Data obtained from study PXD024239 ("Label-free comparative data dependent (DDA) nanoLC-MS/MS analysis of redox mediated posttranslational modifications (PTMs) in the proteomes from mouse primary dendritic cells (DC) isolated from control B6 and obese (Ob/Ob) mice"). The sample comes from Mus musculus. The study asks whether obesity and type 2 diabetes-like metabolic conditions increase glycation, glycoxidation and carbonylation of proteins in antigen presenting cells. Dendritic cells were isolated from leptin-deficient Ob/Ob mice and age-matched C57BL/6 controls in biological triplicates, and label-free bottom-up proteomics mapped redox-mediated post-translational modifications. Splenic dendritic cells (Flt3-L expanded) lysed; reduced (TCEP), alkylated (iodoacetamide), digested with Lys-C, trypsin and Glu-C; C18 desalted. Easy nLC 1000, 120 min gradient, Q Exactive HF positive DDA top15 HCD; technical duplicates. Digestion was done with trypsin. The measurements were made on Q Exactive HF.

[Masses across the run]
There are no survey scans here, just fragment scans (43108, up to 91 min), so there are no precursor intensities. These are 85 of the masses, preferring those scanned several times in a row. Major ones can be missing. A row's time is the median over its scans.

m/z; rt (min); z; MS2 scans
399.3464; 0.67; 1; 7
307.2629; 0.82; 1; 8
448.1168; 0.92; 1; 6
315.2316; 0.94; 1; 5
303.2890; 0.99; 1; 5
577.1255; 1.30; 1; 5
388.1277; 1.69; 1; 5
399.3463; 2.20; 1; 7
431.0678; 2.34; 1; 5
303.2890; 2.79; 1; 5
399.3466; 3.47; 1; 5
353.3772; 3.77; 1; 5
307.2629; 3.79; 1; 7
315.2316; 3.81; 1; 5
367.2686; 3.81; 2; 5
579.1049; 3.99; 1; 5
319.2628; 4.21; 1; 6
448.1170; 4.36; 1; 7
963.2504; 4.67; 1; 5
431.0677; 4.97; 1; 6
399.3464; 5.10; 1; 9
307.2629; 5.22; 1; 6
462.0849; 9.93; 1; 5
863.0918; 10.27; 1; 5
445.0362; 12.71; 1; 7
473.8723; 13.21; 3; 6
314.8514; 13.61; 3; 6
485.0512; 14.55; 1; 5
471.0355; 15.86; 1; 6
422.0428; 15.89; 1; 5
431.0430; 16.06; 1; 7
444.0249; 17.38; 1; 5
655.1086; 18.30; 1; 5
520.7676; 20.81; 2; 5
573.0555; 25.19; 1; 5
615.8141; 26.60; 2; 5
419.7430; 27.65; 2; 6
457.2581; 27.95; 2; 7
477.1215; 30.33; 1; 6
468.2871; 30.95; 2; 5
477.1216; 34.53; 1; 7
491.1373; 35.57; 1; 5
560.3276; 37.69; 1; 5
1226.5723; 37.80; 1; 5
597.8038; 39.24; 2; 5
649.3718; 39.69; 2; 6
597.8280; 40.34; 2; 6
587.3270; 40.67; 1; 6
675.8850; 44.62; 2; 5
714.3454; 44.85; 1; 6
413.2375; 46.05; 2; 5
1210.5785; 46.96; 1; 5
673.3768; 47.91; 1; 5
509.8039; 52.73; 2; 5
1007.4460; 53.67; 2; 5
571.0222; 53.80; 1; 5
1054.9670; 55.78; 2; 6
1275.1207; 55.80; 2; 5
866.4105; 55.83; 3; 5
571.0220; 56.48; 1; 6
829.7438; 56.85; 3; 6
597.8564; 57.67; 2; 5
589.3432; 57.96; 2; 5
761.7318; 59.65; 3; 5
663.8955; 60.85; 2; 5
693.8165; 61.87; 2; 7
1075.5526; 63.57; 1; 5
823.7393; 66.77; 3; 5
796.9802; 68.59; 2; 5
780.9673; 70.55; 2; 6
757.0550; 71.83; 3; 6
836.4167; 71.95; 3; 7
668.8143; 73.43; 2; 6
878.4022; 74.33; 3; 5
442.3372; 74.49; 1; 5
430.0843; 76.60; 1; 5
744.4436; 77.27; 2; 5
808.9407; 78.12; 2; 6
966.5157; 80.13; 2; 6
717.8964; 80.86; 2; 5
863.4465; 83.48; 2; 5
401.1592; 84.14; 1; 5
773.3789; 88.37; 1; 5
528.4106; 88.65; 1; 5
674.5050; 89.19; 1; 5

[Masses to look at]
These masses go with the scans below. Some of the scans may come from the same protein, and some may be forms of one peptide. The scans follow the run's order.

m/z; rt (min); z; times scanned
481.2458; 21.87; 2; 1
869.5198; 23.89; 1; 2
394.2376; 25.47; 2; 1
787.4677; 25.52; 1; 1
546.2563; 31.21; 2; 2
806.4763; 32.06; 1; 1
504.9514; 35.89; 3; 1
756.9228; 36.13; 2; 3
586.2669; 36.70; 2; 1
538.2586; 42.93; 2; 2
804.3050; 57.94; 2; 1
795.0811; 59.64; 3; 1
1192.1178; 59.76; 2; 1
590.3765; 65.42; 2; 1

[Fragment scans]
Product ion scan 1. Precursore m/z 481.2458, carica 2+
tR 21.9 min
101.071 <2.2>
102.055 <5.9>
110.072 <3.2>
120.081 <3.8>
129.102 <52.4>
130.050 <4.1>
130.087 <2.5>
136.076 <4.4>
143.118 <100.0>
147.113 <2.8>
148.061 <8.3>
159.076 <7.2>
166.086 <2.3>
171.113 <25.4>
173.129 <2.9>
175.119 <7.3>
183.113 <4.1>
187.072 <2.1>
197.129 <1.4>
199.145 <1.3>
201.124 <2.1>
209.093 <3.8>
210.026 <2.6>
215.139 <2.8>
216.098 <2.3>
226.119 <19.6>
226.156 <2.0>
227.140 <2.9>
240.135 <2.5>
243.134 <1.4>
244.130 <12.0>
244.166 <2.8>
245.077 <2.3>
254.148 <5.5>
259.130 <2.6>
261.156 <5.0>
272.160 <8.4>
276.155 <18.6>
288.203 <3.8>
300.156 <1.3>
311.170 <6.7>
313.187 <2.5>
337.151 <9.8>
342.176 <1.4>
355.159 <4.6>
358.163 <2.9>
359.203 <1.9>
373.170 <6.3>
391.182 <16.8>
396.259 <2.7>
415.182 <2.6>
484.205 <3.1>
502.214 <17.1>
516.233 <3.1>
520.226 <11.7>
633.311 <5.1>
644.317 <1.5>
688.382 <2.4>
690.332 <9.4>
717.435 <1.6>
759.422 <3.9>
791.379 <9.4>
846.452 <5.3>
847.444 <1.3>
Fragment annotation: Imm-E at 102.055, y1-H2O at 130.050, a2 at 143.118, y1 at 148.061, int(TG) at 159.076, b2 at 171.113, int(IT-H2O) at 197.129, int(IT) at 215.139, int(IE) at 243.134, int(DK) at 244.130, a3 at 244.166, int(ED) at 245.077, b3-H2O at 254.148, y2-NH3 at 259.130, b3 at 272.160, y2 at 276.155, int(GIE) at 300.156, b4-H2O at 311.170, int(IED) at 358.163, y3-H2O at 373.170, y3 at 391.182, int(GIED) at 415.182, y4-H2O at 502.214, y4 at 520.226, y5 at 633.311, y6 at 690.332, y7 at 791.379
Putative peptide: GITGIEDKE
Confidence: 99%

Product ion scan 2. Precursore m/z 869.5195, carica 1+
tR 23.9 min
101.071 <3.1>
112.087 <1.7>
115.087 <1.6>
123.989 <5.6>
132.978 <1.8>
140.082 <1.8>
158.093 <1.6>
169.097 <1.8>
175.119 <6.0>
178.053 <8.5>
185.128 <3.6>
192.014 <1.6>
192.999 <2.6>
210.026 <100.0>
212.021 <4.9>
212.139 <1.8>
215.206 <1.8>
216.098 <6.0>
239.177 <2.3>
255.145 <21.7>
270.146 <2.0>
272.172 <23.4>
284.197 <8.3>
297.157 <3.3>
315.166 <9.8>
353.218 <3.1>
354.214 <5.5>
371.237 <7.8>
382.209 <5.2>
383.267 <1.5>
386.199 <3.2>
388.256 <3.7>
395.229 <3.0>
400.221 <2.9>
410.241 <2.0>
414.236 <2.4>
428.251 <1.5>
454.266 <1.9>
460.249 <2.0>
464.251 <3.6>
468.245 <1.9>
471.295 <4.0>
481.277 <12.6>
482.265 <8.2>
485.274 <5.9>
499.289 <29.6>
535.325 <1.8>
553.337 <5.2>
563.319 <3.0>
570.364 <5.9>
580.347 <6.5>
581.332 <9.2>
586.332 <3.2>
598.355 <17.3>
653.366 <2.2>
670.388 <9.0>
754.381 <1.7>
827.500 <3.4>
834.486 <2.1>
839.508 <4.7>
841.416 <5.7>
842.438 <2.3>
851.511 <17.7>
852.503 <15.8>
Fragment annotation: Imm-Q at 101.071, Imm-R-NH3 at 112.087, y1 at 175.119, b2 at 185.128, y2 at 272.172, b3 at 284.197, int(VSQ-H2O) at 297.157, int(VSQ) at 315.166, b4-H2O at 353.218, y3 at 371.237, int(VSQV) at 414.236, a5 at 471.295, b5-H2O at 481.277, b5-NH3 at 482.265, b5 at 499.289, a6 at 570.364, b6-H2O at 580.347, b6-NH3 at 581.332, y5 at 586.332, b6 at 598.355, parent-H2O at 851.511
Putative peptide: LAVSQVPR
Confidence: 99%

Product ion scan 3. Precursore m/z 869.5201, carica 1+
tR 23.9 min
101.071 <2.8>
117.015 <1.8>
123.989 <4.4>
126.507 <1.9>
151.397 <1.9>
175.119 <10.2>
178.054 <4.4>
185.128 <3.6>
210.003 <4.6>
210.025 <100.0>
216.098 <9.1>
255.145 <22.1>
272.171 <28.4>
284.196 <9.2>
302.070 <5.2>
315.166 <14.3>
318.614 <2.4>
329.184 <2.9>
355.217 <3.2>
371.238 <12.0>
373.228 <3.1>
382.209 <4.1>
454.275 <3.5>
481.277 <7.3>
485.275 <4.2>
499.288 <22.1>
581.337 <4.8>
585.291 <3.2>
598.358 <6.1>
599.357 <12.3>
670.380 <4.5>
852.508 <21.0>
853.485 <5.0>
The same precursor as scan 2 and at about the same time. Recurring here: scan 2's b2, b3, b5, b6, y1, y2 and y3.
Fragment annotation: Imm-Q at 101.071, y1 at 175.119, b2 at 185.128, y2 at 272.171, b3 at 284.196, int(VSQ) at 315.166, y3 at 371.238, b5-H2O at 481.277, b5 at 499.288, b6 at 598.358
Putative peptide: LAVSQVPR
Confidence: 98%

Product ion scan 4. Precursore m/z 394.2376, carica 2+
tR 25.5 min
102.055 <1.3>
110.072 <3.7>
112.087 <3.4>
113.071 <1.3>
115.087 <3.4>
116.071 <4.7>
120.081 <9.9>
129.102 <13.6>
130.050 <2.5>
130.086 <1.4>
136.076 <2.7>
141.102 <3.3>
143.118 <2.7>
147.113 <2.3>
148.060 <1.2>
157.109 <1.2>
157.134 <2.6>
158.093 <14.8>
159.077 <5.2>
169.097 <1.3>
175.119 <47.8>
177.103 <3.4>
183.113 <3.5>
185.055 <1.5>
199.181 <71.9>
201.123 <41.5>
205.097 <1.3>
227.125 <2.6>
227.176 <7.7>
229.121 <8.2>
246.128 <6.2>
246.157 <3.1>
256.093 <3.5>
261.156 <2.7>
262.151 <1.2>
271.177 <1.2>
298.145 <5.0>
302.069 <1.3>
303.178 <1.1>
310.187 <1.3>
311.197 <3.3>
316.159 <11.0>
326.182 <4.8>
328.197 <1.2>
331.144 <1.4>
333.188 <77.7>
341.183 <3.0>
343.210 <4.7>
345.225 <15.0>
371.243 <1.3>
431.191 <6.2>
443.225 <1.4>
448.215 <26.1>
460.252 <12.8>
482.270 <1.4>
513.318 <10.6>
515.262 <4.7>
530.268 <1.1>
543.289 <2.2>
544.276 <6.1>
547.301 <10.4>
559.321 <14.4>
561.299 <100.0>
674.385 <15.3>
Fragment annotation: Imm-R-NH3 at 112.087, y1-H2O at 157.109, y1-NH3 at 158.093, int(SA) at 159.077, y1 at 175.119, a2 at 199.181, b2 at 227.176, y2 at 246.157, y3-NH3 at 316.159, y3 at 333.188, y4-NH3 at 431.191, y4 at 448.215, y5-H2O at 543.289, y5-NH3 at 544.276, y5 at 561.299, y6 at 674.385
Putative peptide: LILDSAR
Confidence: 99%

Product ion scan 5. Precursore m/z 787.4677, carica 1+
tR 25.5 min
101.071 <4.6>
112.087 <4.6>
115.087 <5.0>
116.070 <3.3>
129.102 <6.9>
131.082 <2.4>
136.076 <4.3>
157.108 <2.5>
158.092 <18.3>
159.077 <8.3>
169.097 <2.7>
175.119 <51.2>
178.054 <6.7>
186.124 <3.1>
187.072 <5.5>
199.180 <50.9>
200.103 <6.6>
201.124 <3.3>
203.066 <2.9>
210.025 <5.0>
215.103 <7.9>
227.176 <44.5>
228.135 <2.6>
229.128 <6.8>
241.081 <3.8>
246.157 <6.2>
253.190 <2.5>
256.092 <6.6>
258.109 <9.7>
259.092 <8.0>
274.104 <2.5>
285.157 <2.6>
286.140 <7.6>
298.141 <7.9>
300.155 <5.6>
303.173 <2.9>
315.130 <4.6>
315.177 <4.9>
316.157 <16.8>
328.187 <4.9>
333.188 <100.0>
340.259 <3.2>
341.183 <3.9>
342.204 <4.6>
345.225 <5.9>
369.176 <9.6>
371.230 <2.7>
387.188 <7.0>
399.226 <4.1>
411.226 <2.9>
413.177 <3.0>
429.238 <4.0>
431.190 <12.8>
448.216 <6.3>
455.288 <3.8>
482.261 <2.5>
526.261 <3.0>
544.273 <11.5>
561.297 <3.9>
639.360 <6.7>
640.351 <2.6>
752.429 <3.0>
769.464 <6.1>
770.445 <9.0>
Same neutral mass as scan 4, at another charge and at about the same time. Recurring here: scan 4's b2, y1, y2, y3, y4 and y5.
Fragment annotation: Imm-R-NH3 at 112.087, int(SA-CO) at 131.082, y1-H2O at 157.108, int(SA) at 159.077, y1 at 175.119, a2 at 199.180, int(DS) at 203.066, b2 at 227.176, y2 at 246.157, int(DSA-H2O) at 256.092, int(DSA) at 274.104, y3-H2O at 315.177, y3 at 333.188, b3 at 340.259, int(ILD) at 342.204, int(LDSA) at 387.188, int(ILDS) at 429.238, y4-NH3 at 431.190, y4 at 448.216, b4 at 455.288, y5-NH3 at 544.273, y5 at 561.297, parent-H2O at 769.464, parent-NH3 at 770.445
Putative peptide: LILDSAR
Confidence: 99%

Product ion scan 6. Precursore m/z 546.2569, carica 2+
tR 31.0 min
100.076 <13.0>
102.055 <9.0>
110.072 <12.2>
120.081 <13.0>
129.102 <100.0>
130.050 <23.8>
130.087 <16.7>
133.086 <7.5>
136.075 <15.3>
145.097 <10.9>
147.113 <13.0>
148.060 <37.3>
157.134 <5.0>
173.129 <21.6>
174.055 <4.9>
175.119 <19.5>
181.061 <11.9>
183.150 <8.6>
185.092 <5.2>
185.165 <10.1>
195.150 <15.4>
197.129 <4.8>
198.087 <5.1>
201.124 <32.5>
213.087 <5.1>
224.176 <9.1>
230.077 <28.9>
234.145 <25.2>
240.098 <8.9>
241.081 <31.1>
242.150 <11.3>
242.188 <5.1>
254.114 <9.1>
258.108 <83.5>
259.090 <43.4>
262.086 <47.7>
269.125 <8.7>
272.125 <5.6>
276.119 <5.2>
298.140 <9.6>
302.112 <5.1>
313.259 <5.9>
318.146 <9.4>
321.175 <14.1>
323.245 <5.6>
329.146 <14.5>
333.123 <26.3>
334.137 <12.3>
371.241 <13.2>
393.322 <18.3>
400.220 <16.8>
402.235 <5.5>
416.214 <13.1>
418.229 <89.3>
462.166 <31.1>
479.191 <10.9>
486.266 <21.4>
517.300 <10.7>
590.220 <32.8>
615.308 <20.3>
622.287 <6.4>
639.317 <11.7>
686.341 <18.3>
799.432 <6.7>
Fragment annotation: Imm-E at 102.055, y1-H2O at 130.050, y1 at 148.060, b2-CH4SO at 198.087, y2-H2O at 258.108, y2-NH3 at 259.090, b2 at 262.086, b3-CH4SO at 269.125, y2 at 276.119, int(AEQ) at 329.146, b3 at 333.123, b4 at 462.166, b5 at 590.220
Putative peptide: NM[Oxidation]AEQIIQE
Confidence: 99%

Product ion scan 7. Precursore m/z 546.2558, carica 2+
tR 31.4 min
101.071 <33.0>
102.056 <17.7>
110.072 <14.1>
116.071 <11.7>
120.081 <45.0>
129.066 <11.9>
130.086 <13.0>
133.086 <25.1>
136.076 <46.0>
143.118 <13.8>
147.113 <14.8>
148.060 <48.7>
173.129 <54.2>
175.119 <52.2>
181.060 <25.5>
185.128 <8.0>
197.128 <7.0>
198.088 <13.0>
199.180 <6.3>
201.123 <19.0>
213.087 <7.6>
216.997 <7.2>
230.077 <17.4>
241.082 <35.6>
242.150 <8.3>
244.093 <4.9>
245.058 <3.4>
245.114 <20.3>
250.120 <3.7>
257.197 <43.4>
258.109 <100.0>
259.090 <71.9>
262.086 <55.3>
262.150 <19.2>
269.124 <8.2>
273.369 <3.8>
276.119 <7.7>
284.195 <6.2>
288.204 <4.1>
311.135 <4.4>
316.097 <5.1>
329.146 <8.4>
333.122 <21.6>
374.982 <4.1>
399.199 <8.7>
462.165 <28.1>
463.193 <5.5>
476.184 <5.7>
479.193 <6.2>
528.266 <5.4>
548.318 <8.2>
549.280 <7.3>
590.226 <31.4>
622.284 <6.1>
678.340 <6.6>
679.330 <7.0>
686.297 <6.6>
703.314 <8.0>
Same precursor as scan 6 and at about the same time. Shared peaks include scan 6's b2, b3, b4, b5, y1 and y2.
Fragment annotation: Imm-Q at 101.071, Imm-E at 102.056, y1 at 148.060, b2-CH4SO at 198.088, b2-NH3 at 245.058, y2-H2O at 258.109, y2-NH3 at 259.090, b2 at 262.086, b3-CH4SO at 269.124, y2 at 276.119, int(AEQ-H2O) at 311.135, b3-NH3 at 316.097, int(AEQ) at 329.146, b3 at 333.122, b4 at 462.165, int(M[Oxidation]AEQ) at 476.184, b5 at 590.226, b6 at 703.314
Putative peptide: NM[Oxidation]AEQIIQE
Confidence: 99%

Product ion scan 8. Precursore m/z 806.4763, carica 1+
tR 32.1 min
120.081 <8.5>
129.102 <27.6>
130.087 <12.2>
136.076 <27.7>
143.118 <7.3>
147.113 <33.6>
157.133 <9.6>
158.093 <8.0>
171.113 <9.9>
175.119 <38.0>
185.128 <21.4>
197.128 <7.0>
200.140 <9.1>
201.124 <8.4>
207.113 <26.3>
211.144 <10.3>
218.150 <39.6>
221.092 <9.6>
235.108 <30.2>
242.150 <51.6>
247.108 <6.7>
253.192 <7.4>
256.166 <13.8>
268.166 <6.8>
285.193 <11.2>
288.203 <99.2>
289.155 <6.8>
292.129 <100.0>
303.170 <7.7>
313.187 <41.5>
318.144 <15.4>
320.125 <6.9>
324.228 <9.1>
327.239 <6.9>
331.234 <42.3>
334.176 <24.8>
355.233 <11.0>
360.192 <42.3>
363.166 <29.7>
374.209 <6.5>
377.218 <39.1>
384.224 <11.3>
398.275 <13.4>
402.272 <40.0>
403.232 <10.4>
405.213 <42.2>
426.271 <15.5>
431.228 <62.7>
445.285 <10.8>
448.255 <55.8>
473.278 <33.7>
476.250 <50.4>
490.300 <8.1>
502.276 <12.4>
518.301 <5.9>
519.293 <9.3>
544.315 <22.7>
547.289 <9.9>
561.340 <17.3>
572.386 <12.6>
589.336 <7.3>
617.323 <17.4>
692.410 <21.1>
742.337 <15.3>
Fragment annotation: y1-H2O at 129.102, Imm-Y at 136.076, y1 at 147.113, y2-H2O at 200.140, a2 at 207.113, y2 at 218.150, b2 at 235.108, int(GLA) at 242.150, int(ALA) at 256.166, b3 at 292.129, y3 at 331.234, int(YGL) at 334.176, int(GLAL) at 355.233, a4 at 377.218, y4 at 402.272, b4 at 405.213, a5 at 448.255, b5 at 476.250, a6 at 561.340, b6 at 589.336
Putative peptide: AYGLALAK
Confidence: 99%

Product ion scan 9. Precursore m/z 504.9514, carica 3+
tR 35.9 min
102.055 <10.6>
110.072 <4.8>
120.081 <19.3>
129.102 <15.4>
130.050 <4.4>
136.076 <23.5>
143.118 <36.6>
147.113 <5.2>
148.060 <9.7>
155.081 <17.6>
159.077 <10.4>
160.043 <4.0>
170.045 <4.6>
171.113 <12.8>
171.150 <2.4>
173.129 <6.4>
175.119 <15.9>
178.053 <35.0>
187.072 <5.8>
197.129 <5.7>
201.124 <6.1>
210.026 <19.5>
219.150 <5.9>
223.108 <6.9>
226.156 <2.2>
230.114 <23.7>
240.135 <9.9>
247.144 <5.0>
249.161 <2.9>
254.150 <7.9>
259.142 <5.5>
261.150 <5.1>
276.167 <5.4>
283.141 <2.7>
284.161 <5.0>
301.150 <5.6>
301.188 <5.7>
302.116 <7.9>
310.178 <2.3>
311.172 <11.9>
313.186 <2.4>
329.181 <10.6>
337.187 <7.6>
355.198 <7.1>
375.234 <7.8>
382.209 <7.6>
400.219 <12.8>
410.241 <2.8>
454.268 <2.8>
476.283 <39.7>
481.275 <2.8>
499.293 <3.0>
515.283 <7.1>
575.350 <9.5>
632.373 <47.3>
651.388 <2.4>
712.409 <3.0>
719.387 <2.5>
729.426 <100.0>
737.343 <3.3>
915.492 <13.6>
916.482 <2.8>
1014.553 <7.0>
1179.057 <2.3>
Fragment annotation: Imm-E at 102.055, a2 at 143.118, int(PG) at 155.081, int(SA) at 159.077, b2 at 171.113, int(VT-CO) at 173.129, y1 at 175.119, int(GE) at 187.072, int(VT) at 201.124, int(SAA) at 230.114, b3-H2O at 240.135, int(PGV) at 254.150, y2-NH3 at 259.142, y2 at 276.167, a4 at 301.188, b4-H2O at 311.172, b4 at 329.181, int(PGVT) at 355.198, y3 at 375.234, b5-H2O at 382.209, b5 at 400.219, int(PGVTV) at 454.268, y4 at 476.283, b6-H2O at 481.275, b6 at 499.293, y5 at 575.350, y6 at 632.373, y7 at 729.426, y9 at 915.492, y10 at 1014.553
Putative peptide: AVSAAVVGEPGVTVTR
Confidence: 99%

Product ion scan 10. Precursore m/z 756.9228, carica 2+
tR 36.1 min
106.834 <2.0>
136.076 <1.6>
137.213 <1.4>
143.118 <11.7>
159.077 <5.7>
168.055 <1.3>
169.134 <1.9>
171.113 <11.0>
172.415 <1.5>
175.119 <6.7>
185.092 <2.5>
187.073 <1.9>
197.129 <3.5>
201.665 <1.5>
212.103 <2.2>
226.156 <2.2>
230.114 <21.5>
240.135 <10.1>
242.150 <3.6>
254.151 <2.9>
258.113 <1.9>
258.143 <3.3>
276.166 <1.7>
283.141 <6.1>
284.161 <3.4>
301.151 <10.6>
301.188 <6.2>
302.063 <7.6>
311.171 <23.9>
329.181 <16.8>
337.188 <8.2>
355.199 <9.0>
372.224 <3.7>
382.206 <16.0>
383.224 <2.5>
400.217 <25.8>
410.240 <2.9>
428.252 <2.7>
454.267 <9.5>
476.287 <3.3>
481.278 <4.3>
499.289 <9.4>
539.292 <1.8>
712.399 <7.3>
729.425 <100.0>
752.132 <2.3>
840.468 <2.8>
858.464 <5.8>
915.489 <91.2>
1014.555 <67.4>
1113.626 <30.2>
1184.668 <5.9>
Same neutral mass as scan 9, in a different charge state and at about the same time. Recurring here: scan 9's b5, b6, y1, y2, y4, y7, y9 and y10.
Fragment annotation: a2 at 143.118, int(SA) at 159.077, b2 at 171.113, y1 at 175.119, int(GE) at 187.073, int(SAA-H2O) at 212.103, int(SAA) at 230.114, b3-H2O at 240.135, int(AAV) at 242.150, int(PGV) at 254.151, b3 at 258.143, y2 at 276.166, a4 at 301.188, b4-H2O at 311.171, b4 at 329.181, int(PGVT) at 355.199, a5 at 372.224, b5-H2O at 382.206, b5 at 400.217, int(PGVTV) at 454.267, y4 at 476.287, b6-H2O at 481.278, b6 at 499.289, y7-NH3 at 712.399, y7 at 729.425, y8-H2O at 840.468, y8 at 858.464, y9 at 915.489, y10 at 1014.555, y11 at 1113.626, y12 at 1184.668
Putative peptide: AVSAAVVGEPGVTVTR
Confidence: 99%

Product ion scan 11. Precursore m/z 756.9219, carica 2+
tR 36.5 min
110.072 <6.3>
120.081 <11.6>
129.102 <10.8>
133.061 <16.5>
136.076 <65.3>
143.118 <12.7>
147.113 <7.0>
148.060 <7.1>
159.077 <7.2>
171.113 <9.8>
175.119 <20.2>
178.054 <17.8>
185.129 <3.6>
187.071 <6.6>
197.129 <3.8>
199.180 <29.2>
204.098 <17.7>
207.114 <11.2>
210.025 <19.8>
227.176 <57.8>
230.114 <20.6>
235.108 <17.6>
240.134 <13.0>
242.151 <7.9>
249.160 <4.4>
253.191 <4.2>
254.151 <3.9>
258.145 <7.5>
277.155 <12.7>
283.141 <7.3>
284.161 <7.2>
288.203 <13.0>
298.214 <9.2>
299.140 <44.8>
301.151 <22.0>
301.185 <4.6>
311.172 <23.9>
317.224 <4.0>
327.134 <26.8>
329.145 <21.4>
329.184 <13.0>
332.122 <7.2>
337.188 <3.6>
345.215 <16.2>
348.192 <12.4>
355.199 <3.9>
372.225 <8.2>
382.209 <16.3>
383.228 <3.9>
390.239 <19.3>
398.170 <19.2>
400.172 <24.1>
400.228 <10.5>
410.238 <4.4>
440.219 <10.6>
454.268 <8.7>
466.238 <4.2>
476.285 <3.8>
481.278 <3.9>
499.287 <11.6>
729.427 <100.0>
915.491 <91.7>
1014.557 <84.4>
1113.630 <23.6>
Same precursor as scan 10 and at about the same time. The peaks in common include scan 10's b4, b6, y1, y4, y7, y9, y10 and y11.
Fragment annotation: a2 at 143.118, b2 at 171.113, y1 at 175.119, int(SAA) at 230.114, b3-H2O at 240.134, int(AAV) at 242.151, int(PGV) at 254.151, b3 at 258.145, a4 at 301.185, b4-H2O at 311.172, b4 at 329.184, int(PGVT) at 355.199, b5-H2O at 382.209, int(PGVTV) at 454.268, y4 at 476.285, b6-H2O at 481.278, b6 at 499.287, y7 at 729.427, y9 at 915.491, y10 at 1014.557, y11 at 1113.630
Putative peptide: AVSAAVVGEPGVTVTR
Confidence: 99%

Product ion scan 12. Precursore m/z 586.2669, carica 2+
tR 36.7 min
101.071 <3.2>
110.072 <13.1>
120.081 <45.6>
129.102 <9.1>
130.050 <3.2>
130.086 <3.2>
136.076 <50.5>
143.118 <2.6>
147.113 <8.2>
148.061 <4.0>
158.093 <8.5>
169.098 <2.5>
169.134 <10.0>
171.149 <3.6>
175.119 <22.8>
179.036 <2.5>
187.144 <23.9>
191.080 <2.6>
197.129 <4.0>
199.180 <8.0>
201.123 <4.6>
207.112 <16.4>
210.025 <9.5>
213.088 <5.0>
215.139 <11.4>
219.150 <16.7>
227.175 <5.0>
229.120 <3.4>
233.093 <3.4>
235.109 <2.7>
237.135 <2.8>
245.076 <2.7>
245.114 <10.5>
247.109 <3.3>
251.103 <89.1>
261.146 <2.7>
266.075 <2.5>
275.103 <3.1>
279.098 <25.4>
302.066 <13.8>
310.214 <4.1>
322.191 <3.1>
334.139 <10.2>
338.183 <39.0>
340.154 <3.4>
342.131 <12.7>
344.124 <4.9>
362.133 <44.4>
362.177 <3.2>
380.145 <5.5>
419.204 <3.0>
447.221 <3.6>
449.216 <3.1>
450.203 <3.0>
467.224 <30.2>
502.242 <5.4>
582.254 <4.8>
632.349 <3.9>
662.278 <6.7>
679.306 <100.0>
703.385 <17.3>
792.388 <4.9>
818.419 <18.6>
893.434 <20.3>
Fragment annotation: Imm-Y at 136.076, y1-NH3 at 158.093, y1 at 175.119, int(TI-CO) at 187.144, int(TI-H2O) at 197.129, int(PD) at 213.088, int(TI) at 215.139, int(DE) at 245.076, a2 at 251.103, b2 at 279.098, y2 at 338.183, y5++ at 340.154, int(PDE) at 342.131, b3-H2O at 362.133, b3 at 380.145, y7++ at 447.221, y3-H2O at 449.216, y3-NH3 at 450.203, y3 at 467.224, y4 at 582.254, y5-NH3 at 662.278, y5 at 679.306, y6 at 792.388, y7 at 893.434
Putative peptide: DYTIPDEYR
Confidence: 99%

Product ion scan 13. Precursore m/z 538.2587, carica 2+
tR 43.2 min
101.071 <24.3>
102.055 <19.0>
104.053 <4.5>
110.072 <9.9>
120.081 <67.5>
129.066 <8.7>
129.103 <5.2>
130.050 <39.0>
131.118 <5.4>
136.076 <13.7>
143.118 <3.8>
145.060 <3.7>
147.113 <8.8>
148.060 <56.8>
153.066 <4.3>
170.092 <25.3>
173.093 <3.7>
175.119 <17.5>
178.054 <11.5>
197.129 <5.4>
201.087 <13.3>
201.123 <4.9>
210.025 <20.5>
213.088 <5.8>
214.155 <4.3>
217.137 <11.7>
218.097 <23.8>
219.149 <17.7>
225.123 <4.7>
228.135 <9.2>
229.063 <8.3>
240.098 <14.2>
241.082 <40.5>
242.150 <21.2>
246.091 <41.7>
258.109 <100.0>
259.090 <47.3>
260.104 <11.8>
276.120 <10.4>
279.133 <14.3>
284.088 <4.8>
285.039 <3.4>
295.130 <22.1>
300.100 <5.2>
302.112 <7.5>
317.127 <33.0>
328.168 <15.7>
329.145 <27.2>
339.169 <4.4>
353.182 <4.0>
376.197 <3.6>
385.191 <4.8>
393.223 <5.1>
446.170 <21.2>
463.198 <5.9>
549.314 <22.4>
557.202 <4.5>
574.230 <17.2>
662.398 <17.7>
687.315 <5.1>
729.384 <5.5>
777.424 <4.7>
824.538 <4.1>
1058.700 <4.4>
Against scan 7, this peptide measures about 15.99 Da lighter. The peaks in common include scan 7's y1 and y2. Moved by the same mass: that scan's b2 to 246.091, b3 to 317.127, b4 to 446.170, b5 to 574.230, b6 to 687.315.
Fragment annotation: Imm-Q at 101.071, Imm-E at 102.055, Imm-M at 104.053, y1-H2O at 130.050, y1 at 148.060, int(AE-CO) at 173.093, int(AE) at 201.087, int(QI-CO) at 214.155, a2 at 218.097, b2-NH3 at 229.063, int(QI) at 242.150, b2 at 246.091, y2-H2O at 258.109, y2-NH3 at 259.090, y2 at 276.120, b3-NH3 at 300.100, b3 at 317.127, int(AEQ) at 329.145, b4 at 446.170, b5-NH3 at 557.202, b5 at 574.230, b6 at 687.315
Putative peptide: NMAEQIIQE
Confidence: 99%

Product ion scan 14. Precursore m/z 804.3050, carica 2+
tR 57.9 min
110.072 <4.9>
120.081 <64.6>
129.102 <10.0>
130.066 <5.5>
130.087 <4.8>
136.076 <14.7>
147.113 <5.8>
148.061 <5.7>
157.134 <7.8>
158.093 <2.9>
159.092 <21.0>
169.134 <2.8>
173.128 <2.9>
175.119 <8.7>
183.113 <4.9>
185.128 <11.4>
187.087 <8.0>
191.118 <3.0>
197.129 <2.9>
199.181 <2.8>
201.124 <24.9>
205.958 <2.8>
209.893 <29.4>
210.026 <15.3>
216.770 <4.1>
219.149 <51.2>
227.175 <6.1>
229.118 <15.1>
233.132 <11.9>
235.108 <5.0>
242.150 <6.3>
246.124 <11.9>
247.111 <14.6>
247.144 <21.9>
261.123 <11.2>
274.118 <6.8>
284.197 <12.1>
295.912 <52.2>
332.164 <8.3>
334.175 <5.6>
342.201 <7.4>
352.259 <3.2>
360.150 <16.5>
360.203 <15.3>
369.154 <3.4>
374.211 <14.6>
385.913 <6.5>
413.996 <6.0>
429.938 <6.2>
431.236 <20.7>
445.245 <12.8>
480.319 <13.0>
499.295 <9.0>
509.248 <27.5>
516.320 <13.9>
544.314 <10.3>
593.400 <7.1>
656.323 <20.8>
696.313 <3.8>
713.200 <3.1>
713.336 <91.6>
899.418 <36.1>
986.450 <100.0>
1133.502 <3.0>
Fragment annotation: none
Putative peptide: unknown

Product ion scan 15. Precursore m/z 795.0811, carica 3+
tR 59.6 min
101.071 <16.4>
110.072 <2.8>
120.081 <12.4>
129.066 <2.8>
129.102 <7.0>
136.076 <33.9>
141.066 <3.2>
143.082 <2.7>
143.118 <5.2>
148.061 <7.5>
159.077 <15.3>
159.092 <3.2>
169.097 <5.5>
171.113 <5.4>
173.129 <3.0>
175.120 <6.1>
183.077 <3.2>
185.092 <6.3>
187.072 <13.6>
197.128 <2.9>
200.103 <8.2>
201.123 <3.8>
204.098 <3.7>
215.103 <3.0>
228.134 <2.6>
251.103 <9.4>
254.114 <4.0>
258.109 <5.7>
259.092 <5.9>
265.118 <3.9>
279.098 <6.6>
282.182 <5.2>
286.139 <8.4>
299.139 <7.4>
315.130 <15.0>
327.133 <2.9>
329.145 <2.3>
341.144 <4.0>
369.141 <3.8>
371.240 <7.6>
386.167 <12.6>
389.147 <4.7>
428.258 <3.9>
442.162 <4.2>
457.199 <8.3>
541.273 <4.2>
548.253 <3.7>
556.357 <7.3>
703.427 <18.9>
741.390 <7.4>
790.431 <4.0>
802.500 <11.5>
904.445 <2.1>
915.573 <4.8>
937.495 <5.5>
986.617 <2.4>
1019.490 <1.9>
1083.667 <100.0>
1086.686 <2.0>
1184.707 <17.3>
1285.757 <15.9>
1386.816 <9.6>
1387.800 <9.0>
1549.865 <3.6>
Fragment annotation: Imm-Q at 101.071, Imm-F at 120.081, Imm-Y at 136.076, int(AA) at 143.082, int(AV-CO) at 143.118, a2 at 159.077, int(PA) at 169.097, int(AV) at 171.113, y1 at 175.120, b2 at 187.072, int(PV) at 197.128, int(AQ) at 200.103, int(VD) at 215.103, int(DY-CO) at 251.103, int(YT) at 265.118, int(DY) at 279.098, int(PAL) at 282.182, int(AVD) at 286.139, int(YY-CO) at 299.139, b3 at 315.130, int(YY) at 327.133, b4-NH3 at 369.141, y3 at 371.240, b4 at 386.167, int(DYY) at 442.162, b5 at 457.199, y5 at 556.357, y6 at 703.427, y7 at 802.500, y8 at 915.573, y9 at 986.617, y10 at 1083.667, y11 at 1184.707, y12 at 1285.757, y13 at 1386.816, y14 at 1549.865
Putative peptide: DAQAAVDYYTTTPALVFGKPVR
Confidence: 99%

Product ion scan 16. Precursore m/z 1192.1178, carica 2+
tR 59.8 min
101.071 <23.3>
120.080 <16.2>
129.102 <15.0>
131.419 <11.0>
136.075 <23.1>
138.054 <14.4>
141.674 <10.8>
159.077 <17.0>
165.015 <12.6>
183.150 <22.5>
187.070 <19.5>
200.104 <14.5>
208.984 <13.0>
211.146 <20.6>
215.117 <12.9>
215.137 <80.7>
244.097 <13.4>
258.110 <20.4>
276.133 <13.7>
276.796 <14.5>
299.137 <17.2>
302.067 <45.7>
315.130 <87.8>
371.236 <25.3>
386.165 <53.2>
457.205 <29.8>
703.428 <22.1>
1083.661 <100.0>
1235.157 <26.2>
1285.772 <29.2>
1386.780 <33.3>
Same neutral mass as scan 15, in a different charge state and at about the same time. Shared peaks include scan 15's b2, b3, b4, b5, y3, y6, y10 and y12.
Fragment annotation: Imm-Q at 101.071, Imm-F at 120.080, Imm-Y at 136.075, a2 at 159.077, b2 at 187.070, int(AQ) at 200.104, b3 at 315.130, y3 at 371.236, b4 at 386.165, b5 at 457.205, y6 at 703.428, y10 at 1083.661, y12 at 1285.772
Putative peptide: DAQAAVDYYTTTPALVFGKPVR
Confidence: 90%

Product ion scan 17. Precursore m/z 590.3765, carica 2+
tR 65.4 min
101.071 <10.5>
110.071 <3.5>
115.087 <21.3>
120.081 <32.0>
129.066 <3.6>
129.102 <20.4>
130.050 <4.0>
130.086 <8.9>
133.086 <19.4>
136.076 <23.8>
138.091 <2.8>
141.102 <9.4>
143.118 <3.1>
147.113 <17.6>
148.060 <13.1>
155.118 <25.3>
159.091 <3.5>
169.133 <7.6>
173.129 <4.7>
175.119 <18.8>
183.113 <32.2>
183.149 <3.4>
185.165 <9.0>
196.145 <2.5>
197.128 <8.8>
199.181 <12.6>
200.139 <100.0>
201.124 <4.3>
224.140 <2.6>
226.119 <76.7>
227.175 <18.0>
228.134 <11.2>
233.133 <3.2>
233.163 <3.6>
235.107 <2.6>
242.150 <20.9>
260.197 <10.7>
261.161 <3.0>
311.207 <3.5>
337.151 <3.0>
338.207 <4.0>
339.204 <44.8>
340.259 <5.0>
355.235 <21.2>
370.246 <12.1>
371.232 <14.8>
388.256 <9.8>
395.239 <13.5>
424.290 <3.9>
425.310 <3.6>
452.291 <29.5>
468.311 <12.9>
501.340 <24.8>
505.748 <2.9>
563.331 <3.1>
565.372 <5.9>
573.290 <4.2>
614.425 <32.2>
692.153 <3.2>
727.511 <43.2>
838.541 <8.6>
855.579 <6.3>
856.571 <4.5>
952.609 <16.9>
Fragment annotation: Imm-Q at 101.071, y1-H2O at 129.102, y1-NH3 at 130.086, y1 at 147.113, a2 at 200.139, b2 at 228.134, y2 at 260.197, int(LPQ) at 339.204, int(ILL) at 340.259, int(QIL) at 355.235, y3-H2O at 370.246, y3-NH3 at 371.232, y3 at 388.256, int(LPQI) at 452.291, y4 at 501.340, int(PQILL) at 565.372, y5 at 614.425, y6 at 727.511, y7-NH3 at 838.541
Putative peptide: NLPQILLQLK
Confidence: 99%

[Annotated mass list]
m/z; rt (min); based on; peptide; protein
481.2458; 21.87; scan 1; GITGIEDKE; Tkt
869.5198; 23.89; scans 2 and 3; LAVSQVPR; Tkt
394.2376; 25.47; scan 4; LILDSAR; Tkt
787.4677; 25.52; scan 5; LILDSAR; Tkt
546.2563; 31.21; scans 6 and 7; NM[Oxidation]AEQIIQE; Tkt
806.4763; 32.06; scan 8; AYGLALAK; Tkt (or a close relative)
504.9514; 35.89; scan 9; AVSAAVVGEPGVTVTR; Tkt
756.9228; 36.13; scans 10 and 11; AVSAAVVGEPGVTVTR; Tkt
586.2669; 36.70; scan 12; DYTIPDEYR; Matr3
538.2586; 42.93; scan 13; NMAEQIIQE; Tkt
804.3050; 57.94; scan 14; unlabelled; -
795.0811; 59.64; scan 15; DAQAAVDYYTTTPALVFGKPVR; Matr3
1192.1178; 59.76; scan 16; DAQAAVDYYTTTPALVFGKPVR; Matr3
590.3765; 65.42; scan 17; NLPQILLQLK; Matr3

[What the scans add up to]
- Scans 1, 2, 3, 4, 5, 6, 7, 8, 9, 10, 11 and 13: 6 peptides of Transketolase (Tkt, P40142). These scans cover residues 247-255, 265-273, 320-327, 544-550 and 571-594 of its 623 residues. 1 of the peptides could also come from a close relative.
- Scans 12, 15, 16 and 17: 3 peptides of Matrin-3 (Matr3, Q8K310). These scans cover residues 137-146, 446-467 and 771-779 of its 846 residues.